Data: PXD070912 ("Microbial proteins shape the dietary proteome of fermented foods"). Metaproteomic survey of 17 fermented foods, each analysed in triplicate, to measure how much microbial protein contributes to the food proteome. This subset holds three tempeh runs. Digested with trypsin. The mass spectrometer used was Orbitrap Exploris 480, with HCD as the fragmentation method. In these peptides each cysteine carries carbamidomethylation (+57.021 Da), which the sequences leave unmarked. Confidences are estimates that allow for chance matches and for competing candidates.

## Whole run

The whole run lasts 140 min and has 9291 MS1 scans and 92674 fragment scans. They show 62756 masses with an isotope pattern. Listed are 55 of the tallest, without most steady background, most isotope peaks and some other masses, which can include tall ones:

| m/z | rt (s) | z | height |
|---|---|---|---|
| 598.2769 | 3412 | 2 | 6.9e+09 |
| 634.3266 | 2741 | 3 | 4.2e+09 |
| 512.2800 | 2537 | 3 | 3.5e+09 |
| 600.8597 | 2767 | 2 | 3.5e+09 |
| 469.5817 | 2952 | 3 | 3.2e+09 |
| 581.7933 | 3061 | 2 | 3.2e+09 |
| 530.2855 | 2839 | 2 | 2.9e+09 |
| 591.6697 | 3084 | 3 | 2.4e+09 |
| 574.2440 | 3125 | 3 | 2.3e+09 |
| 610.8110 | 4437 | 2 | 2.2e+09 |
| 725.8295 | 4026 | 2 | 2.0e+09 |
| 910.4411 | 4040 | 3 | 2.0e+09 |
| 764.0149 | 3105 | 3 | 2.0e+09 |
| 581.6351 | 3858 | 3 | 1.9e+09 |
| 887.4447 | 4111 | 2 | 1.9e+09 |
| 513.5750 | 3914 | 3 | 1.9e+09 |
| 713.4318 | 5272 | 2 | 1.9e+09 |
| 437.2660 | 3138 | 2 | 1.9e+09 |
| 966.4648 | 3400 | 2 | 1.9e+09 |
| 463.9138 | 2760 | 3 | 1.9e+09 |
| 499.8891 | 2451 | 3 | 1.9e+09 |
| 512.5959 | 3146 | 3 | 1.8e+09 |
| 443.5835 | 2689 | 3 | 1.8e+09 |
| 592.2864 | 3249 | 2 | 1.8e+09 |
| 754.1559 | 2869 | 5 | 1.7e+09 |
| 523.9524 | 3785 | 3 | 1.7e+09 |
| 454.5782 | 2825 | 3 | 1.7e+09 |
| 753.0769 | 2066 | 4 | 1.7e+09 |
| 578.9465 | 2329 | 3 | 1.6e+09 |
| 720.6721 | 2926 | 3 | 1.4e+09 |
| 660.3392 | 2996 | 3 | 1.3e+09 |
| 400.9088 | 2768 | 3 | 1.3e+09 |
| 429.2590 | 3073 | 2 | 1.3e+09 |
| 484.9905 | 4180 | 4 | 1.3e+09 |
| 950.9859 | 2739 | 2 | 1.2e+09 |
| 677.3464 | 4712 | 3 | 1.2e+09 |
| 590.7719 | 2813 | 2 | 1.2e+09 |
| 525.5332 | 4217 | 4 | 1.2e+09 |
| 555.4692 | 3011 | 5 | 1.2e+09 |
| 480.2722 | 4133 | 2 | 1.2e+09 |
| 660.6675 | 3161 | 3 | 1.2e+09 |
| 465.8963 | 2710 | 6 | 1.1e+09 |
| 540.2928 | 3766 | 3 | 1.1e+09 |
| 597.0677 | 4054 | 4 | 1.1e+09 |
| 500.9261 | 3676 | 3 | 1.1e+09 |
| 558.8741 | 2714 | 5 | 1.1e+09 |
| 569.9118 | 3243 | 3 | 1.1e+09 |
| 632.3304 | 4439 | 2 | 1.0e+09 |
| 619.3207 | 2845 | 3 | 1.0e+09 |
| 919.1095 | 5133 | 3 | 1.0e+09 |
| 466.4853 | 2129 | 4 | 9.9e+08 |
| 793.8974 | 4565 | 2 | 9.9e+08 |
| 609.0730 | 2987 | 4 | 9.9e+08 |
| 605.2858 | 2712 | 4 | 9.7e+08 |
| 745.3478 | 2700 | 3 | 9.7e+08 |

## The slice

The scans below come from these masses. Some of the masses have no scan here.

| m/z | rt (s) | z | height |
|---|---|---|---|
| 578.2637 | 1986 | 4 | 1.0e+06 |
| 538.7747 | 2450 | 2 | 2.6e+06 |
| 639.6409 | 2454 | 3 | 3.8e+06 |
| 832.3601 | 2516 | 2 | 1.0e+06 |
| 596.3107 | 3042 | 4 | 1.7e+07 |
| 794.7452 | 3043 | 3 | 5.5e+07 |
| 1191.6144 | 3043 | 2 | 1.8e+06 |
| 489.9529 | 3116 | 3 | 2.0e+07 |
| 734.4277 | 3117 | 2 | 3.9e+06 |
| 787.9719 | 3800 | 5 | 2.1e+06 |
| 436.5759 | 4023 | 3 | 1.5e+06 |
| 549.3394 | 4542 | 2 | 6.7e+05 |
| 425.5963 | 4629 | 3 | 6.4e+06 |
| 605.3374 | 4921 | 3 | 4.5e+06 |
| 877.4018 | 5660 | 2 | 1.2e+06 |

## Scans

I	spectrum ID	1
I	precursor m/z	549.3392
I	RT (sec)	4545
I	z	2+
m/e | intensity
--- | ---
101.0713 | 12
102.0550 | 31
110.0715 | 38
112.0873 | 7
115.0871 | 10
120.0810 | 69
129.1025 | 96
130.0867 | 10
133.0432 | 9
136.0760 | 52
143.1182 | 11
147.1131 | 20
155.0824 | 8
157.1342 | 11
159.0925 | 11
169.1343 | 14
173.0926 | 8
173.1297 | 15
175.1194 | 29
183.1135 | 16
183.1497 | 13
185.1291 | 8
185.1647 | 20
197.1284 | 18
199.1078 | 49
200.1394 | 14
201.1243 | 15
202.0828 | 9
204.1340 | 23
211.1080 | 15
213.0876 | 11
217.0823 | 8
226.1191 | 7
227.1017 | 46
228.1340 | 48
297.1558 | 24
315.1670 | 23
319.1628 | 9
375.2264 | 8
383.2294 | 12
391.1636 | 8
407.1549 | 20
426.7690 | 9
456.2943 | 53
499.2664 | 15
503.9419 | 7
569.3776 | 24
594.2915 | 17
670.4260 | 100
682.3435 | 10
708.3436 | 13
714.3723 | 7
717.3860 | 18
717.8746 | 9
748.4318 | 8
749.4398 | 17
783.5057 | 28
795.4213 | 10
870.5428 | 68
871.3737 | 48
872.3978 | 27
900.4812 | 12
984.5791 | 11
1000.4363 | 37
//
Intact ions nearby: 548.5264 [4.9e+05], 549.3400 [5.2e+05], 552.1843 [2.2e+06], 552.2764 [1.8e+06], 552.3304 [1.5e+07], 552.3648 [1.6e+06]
Hits: {"LNSLTLPALR": "99%"}
Explained peaks:
ion	m/z
y6	670.4260
y8	870.5428
y4	456.2943
b2	228.1340
y1	175.1194
y7	783.5057
y5	569.3776
b3-H2O	297.1558
b3	315.1670
b2-NH3	211.1080
a2	200.1394
internal TLPA	383.2294
y9	984.5791
y8-H2O 2+	426.7690
R-NH3 immonium	112.0873

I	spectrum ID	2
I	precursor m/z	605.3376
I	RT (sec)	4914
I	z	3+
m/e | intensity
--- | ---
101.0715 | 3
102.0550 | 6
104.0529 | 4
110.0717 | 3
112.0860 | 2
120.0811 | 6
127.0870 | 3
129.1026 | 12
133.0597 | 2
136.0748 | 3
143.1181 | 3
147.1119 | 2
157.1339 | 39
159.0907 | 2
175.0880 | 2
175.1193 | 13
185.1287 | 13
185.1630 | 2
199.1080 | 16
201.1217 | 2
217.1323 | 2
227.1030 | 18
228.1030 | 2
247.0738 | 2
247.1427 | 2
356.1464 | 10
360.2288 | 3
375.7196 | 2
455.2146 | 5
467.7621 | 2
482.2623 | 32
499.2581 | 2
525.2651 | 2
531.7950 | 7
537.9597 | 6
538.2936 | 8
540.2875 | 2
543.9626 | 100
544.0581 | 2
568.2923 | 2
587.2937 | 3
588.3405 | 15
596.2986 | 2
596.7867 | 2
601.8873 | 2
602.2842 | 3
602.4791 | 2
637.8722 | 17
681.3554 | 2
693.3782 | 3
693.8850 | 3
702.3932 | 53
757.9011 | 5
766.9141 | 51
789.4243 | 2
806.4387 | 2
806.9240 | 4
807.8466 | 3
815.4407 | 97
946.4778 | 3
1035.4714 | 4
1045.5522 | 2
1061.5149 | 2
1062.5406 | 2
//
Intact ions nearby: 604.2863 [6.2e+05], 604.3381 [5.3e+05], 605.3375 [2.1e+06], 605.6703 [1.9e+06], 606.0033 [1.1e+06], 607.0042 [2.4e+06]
Hits: {"ALPEEVIQQTFNLRR": "99%"}
Explained peaks:
ion	m/z
y13 3+	543.9626
y13 2+	815.4407
y11 2+	702.3932
y12 2+	766.9141
a2	157.1339
internal PE	227.1030
y10 2+	637.8722
internal PE-CO	199.1080
y9 2+	588.3405
b2	185.1287
y1	175.1193
internal PEE	356.1464
y8 2+	531.7950
F immonium	120.0811
E immonium	102.0550
internal PEEV	455.2146
y13-NH3 2+	806.9240
Q immonium	101.0715
y11-NH3 2+	693.8850
R-NH3 immonium	112.0860
y7 2+	467.7621
y13-H2O 2+	806.4387
y8-NH3	1045.5522

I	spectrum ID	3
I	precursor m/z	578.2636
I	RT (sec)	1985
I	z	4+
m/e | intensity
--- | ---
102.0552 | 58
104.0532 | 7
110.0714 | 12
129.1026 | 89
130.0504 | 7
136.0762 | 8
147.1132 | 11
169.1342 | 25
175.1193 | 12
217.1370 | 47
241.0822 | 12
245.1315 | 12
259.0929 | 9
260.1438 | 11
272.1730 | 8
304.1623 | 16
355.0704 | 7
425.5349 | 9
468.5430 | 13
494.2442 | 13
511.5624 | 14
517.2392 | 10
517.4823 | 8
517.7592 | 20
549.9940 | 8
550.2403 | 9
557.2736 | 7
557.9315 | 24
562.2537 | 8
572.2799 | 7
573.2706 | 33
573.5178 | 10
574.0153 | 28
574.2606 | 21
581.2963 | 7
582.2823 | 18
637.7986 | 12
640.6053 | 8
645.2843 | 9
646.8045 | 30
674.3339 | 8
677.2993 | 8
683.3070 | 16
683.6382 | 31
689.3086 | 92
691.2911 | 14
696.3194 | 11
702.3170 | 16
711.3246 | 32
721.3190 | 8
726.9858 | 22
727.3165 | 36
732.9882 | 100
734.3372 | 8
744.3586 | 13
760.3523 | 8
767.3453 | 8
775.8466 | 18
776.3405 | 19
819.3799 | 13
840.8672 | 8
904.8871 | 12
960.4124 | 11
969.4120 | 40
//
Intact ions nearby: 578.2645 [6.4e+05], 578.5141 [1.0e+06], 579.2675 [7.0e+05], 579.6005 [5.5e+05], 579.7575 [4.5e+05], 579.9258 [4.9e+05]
Hits: {"IMKEEEEEEESKKEEEER": "99%"}
Explained peaks:
ion	m/z
y17 3+	732.9882
y16 3+	689.3086
E immonium	102.0552
a2	217.1370
y15 2+	969.4120
y9-H2O 2+	573.2706
y11 2+	711.3246
y10 2+	646.8045
y8 2+	517.7592
y12 2+	775.8466
y9 2+	582.2823
y2	304.1623
y11-H2O 2+	702.3170
y5	691.2911
y6	819.3799
y1	175.1193
internal EE-H2O	241.0822
y10-H2O 2+	637.7986
b2	245.1315
y14 2+	904.8871
y15-H2O 2+	960.4124
internal MK	260.1438
internal EE	259.0929
y17 4+ 13C	550.2403
y17 4+	549.9940
b6	760.3523
y4	562.2537
M immonium	104.0532

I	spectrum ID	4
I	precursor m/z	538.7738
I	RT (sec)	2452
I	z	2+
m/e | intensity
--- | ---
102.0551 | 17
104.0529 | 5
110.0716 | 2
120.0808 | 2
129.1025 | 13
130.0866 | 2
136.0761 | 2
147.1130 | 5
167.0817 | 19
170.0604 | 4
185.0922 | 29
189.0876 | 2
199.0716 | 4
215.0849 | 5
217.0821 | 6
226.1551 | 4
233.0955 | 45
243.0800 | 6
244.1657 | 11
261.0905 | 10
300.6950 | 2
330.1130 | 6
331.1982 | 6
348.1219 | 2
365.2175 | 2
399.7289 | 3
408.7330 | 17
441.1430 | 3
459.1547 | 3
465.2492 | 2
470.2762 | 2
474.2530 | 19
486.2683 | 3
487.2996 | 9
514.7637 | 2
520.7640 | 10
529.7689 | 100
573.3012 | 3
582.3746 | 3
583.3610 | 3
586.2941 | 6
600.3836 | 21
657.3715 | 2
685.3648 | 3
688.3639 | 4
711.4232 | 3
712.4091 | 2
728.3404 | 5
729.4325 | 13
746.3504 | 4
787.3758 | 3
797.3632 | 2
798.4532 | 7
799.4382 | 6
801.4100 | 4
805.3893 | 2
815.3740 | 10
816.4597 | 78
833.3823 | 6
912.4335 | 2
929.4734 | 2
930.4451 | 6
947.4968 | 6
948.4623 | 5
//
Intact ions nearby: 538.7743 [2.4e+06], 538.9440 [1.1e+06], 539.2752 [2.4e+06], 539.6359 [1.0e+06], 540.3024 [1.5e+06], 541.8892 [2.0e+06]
Hits: {"EMSELRSPK": "99%"}
Explained peaks:
ion	m/z
parent-H2O 2+	529.7689
y7	816.4597
a2	233.0955
internal SP	185.0922
y5	600.3836
internal SP-H2O	167.0817
y8 2+	474.2530
y7 2+	408.7330
a1	102.0551
y1-H2O	129.1025
y6	729.4325
y2	244.1657
b7-H2O	815.3740
b2	261.0905
y4	487.2996
y7-H2O	798.4532
b7	833.3823
y7-NH3	799.4382
internal SE	217.0821
b8	930.4451
b3-H2O	330.1130
b2-H2O	243.0800
y3	331.1982
y8	947.4968
M immonium	104.0529
y1	147.1130
b6-H2O	728.3404
internal SE-H2O	199.0716
b6	746.3504
y2-H2O	226.1551
y5-NH3	583.3610
b4-H2O	459.1547
internal SELR	486.2683
y5-H2O	582.3746
y7-H2O 2+	399.7289
y5 2+	300.6950
a7	805.3893
y1-NH3	130.0866
y4-NH3	470.2762
internal SE-CO	189.0876
b3	348.1219
b8-H2O	912.4335
y8-H2O 2+	465.2492
y6 2+	365.2175

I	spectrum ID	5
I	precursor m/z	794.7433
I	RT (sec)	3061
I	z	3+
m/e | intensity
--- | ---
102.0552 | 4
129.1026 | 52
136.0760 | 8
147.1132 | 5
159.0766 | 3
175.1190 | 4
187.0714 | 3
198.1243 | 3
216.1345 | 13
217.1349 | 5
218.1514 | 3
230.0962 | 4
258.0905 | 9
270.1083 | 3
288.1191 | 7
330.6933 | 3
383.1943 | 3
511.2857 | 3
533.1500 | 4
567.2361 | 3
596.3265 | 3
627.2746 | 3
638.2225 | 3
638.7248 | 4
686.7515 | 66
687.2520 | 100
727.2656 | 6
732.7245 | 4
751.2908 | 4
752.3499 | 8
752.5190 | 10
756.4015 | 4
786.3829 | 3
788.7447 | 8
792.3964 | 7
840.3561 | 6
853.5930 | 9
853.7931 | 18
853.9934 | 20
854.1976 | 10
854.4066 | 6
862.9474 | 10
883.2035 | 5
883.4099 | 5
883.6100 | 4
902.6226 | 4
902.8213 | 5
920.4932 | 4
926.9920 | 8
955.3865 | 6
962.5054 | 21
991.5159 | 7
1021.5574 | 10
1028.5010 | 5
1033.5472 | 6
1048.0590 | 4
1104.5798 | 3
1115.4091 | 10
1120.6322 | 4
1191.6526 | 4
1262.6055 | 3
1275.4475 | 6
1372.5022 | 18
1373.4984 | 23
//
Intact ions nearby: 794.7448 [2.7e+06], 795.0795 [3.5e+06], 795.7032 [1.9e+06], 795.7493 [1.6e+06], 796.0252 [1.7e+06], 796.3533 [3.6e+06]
Hits: {"DATLEKGQQGYAVTKDTISSAAK": "99%"}
Explained peaks:
ion	m/z
y1-H2O	129.1026
y10	1021.5574
y17 2+	862.9474
Y immonium	136.0760
parent-H2O 3+	788.7447
y18 2+	926.9920
y19 2+	991.5159
b3	288.1191
y1	147.1132
b10	1028.5010
y21 3+	732.7245
y22 3+	756.4015
y12	1191.6526
y9	920.4932
E immonium	102.0552
y11	1120.6322
y20 2+	1048.0590
b2	187.0714
b4-H2O	383.1943
a2	159.0766
y2	218.1514
y10 2+	511.2857
b3-H2O	270.1083
y12 2+	596.3265
b12	1262.6055

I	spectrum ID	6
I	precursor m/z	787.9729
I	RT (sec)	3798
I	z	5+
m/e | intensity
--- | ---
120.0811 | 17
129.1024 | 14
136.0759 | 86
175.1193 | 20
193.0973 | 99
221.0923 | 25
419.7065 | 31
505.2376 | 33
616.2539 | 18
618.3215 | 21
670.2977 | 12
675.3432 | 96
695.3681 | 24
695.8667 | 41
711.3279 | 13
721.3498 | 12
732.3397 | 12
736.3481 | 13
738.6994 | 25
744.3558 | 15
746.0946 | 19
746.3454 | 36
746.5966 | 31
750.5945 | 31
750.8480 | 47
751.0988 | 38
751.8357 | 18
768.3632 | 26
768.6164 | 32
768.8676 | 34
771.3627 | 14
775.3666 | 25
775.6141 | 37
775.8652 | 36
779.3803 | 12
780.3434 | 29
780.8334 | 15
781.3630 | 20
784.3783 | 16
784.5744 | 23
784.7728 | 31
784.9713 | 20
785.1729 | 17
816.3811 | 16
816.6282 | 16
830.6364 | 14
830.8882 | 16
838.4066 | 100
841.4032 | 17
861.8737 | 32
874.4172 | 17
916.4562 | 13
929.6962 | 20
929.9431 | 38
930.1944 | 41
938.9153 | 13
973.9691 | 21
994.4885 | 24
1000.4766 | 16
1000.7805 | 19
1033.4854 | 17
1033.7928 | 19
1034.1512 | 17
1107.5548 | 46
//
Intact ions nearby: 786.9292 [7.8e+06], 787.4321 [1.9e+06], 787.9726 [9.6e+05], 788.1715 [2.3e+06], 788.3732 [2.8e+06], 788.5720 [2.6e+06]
Hits: {"GYDGDTNKQHDATGVYPGIDIGRDHGTTGVYGLNTDR": "90%"}
Explained peaks:
ion	m/z
y7	838.4066
a2	193.0973
y6	675.3432
Y immonium	136.0759
y21 2+	1107.5548
y4	505.2376
b16 2+	861.8737
y7 2+	419.7065
b15 2+	780.3434
b2	221.0923
y21 3+	738.6994
y9	994.4885
y5	618.3215
y18 2+	973.9691
y1	175.1193
b11 2+	616.2539
b30 3+	1033.4854
y14-H2O 2+	744.3558
b18 2+	938.9153
y17 2+	916.4562

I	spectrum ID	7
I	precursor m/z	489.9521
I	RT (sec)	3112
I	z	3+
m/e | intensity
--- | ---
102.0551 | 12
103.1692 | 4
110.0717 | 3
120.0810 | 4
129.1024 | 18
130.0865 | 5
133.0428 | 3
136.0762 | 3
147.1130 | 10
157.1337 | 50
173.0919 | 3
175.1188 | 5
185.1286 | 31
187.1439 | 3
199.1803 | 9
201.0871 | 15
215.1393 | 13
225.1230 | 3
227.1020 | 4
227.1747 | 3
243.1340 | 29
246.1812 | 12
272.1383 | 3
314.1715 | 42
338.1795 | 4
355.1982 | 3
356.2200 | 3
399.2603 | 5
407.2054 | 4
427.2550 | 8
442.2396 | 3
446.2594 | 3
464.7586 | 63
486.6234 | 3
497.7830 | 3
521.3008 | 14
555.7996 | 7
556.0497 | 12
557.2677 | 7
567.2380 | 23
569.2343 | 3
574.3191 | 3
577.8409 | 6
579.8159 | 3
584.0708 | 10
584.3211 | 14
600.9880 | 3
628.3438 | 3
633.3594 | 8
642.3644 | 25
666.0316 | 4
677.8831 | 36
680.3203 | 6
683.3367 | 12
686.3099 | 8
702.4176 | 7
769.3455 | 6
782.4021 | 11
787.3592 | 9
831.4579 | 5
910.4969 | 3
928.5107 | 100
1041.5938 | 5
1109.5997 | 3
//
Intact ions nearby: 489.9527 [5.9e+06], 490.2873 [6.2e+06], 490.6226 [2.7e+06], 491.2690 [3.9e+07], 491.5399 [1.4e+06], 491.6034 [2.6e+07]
Hits: {"LAEIINRICLPR": "98%"}
Explained peaks:
ion	m/z
y7	928.5107
y7 2+	464.7586
a2	157.1337
b3	314.1715
y11 2+	677.8831
b2	185.1286
internal EI	243.1340
y10 2+	642.3644
internal AE	201.0871
y8 2+	521.3008
internal EI-CO	215.1393
E immonium	102.0551
internal II-CO	199.1803
b4	427.2550
y10-H2O 2+	633.3594
y9 2+	577.8409
y8	1041.5938
a4	399.2603
y1	175.1188
internal EII	356.2200
C(cam) immonium	133.0428
internal II	227.1747
internal AE-CO	173.0919
internal EI-H2O	225.1230

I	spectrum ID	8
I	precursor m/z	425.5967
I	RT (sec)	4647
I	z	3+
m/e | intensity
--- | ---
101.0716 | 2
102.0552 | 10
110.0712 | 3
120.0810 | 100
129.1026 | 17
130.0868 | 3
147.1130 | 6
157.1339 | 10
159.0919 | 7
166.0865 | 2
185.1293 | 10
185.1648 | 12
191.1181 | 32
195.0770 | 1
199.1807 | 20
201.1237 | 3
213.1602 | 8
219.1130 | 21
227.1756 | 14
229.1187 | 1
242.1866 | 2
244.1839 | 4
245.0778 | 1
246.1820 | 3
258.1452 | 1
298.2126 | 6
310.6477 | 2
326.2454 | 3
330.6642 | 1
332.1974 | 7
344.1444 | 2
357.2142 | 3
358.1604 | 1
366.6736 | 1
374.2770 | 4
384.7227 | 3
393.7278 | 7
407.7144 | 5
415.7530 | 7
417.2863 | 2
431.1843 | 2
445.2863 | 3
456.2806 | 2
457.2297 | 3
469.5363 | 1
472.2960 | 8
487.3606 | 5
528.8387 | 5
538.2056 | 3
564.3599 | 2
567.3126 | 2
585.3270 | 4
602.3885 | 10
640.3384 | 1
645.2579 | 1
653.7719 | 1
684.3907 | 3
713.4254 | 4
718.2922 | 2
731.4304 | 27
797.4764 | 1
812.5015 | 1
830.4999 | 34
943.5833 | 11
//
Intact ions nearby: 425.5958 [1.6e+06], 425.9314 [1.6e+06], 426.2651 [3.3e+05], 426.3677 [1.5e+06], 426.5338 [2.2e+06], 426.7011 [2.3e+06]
Hits: {"FALLVEDLKVK": "99%"}
Explained peaks:
ion	m/z
F immonium	120.0810
y7	830.4999
a2	191.1181
y6	731.4304
b2	219.1130
internal LL-CO	199.1807
y1-H2O	129.1026
internal LL	227.1756
internal LV-CO	185.1648
y8	943.5833
y5	602.3885
internal AL-CO	157.1339
internal AL	185.1293
E immonium	102.0552
internal LV	213.1602
y8 2+	472.2960
b3	332.1974
y7 2+	415.7530
y1	147.1130
internal ALL	298.2126
y4	487.3606
y9 2+	528.8387
y4 2+	244.1839
y3	374.2770
y6-H2O	713.4254
y1-NH3	130.0868
y6-H2O 2+	357.2142
internal LLV	326.2454
b4	445.2863
y2	246.1820
internal LVED	457.2297
internal VE-CO	201.1237
y10 2+	564.3599
internal VED	344.1444
internal LK	242.1866
a4	417.2863
internal DLKV	456.2806
internal VE	229.1187
internal EDL	358.1604
internal ED	245.0778

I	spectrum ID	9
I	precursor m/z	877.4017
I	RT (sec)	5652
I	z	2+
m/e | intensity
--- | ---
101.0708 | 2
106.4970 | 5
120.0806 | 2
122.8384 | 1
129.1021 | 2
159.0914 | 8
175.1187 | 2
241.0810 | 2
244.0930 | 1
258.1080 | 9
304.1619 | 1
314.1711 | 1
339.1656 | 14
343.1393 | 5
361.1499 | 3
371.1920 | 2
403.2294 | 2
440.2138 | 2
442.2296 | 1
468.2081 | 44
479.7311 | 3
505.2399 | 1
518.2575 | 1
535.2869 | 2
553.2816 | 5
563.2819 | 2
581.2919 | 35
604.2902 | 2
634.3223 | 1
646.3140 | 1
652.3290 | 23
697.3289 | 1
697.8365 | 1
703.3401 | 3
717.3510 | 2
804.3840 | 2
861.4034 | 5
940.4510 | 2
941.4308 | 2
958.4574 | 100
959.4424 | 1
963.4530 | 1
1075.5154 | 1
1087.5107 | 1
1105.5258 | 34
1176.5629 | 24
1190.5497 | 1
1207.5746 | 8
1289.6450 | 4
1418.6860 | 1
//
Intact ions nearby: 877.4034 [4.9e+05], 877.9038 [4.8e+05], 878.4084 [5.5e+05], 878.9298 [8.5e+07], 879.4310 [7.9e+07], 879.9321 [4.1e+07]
Hits: {"SSWWPFGGESKPQFN": "85%"}
Explained peaks:
ion	m/z
y11	1207.5746
W immonium	159.0914
b3-H2O	343.1393
y6-NH3	703.3401
b3	361.1499
y11 2+	604.2902
Q immonium	101.0708
F immonium	120.0806
y9	963.4530
y4	505.2399
y11-NH3	1190.5497
y12 2+	697.3289
y12 2+ 13C	697.8365

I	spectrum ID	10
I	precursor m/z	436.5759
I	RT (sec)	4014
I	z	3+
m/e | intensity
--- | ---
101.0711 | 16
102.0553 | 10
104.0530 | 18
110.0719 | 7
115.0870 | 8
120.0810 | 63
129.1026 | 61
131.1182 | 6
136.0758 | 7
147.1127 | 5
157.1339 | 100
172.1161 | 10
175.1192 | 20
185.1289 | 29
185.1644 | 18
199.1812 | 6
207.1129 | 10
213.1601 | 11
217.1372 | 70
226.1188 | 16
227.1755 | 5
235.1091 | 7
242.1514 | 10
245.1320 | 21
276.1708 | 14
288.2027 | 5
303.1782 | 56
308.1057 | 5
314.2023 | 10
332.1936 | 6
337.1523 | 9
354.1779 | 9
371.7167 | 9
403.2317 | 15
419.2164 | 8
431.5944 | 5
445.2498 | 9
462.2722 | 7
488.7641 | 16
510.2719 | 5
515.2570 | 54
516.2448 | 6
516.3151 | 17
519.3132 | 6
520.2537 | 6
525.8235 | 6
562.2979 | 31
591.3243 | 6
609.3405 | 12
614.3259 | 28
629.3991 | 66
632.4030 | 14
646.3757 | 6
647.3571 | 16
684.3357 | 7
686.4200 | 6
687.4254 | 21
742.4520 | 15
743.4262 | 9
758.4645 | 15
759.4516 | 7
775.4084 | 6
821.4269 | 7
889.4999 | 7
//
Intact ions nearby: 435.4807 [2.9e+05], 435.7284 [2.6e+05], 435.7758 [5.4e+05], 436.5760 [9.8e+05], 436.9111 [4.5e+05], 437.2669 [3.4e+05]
Hits: {"AIFSFKVPDQR": "99%"}
Explained peaks:
ion	m/z
a2	157.1339
F immonium	120.0810
y2	303.1782
y4	515.2570
y9 2+	562.2979
b2	185.1289
y5	614.3259
y1	175.1192
Q immonium	101.0711
y8 2+	488.7641
y6 2+	371.7167
y7 2+	445.2498
internal SFKV	462.2722
y7	889.4999
b3	332.1936
internal FSFK	510.2719

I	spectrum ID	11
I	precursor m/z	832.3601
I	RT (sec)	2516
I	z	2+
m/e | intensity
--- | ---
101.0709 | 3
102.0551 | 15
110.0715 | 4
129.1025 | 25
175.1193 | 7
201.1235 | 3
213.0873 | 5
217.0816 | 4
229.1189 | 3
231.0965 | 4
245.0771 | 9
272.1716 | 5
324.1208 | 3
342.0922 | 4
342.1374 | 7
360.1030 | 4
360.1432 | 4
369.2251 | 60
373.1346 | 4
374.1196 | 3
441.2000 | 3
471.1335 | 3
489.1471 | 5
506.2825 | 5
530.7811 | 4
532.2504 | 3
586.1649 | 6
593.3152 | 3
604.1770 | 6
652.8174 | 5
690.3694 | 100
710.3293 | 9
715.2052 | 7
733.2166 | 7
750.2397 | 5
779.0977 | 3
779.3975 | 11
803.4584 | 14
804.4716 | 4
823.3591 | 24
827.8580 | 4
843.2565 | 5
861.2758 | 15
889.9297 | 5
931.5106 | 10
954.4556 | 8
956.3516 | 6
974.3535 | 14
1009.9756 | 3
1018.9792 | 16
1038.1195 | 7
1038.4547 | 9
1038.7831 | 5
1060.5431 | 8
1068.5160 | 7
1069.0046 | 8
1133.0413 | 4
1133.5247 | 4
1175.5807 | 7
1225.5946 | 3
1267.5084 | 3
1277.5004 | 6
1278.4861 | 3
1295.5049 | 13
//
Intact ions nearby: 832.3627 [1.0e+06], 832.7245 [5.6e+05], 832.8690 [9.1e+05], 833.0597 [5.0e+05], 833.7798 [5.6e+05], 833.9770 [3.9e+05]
Hits: {"EDDEDEQIPSHPPR": "99%"}
Explained peaks:
ion	m/z
y6	690.3694
y3	369.2251
parent-H2O 2+	823.3591
a1	102.0551
b7	861.2758
b8	974.3535
y7	803.4584
b11	1295.5049
y8	931.5106
y12 2+	710.3293
b2	245.0771
y1	175.1193
y10	1175.5807
b6	733.2166
b6-H2O	715.2052
b5	604.1770
b5-H2O	586.1649
b11-H2O	1277.5004
b8-H2O	956.3516
y4	506.2825
y11 2+	652.8174
y2	272.1716
b4	489.1471
H immonium	110.0715
b3	360.1030
internal DEQ	373.1346
b3-H2O	342.0922
a2	217.0816
y9 2+	530.7811
a11	1267.5084
y5	593.3152
Q immonium	101.0709
b11-NH3	1278.4861
b4-H2O	471.1335
internal EDE	374.1196

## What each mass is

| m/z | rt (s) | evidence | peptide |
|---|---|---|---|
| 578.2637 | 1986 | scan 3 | IMKEEEEEEESKKEEEER |
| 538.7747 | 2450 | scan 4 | EMSELRSPK |
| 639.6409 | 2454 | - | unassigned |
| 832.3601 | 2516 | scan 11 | EDDEDEQIPSHPPR |
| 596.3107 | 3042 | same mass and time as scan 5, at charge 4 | DATLEKGQQGYAVTKDTISSAAK |
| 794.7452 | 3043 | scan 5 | DATLEKGQQGYAVTKDTISSAAK |
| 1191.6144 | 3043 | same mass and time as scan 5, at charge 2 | DATLEKGQQGYAVTKDTISSAAK |
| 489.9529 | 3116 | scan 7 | LAEIINRICLPR |
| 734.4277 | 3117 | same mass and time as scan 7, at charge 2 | LAEIINRICLPR |
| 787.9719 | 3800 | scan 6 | GYDGDTNKQHDATGVYPGIDIGRDHGTTGVYGLNTDR |
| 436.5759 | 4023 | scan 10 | AIFSFKVPDQR |
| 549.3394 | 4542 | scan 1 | LNSLTLPALR |
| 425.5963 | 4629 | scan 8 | FALLVEDLKVK |
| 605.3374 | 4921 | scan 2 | ALPEEVIQQTFNLRR |
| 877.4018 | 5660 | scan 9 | SSWWPFGGESKPQFN |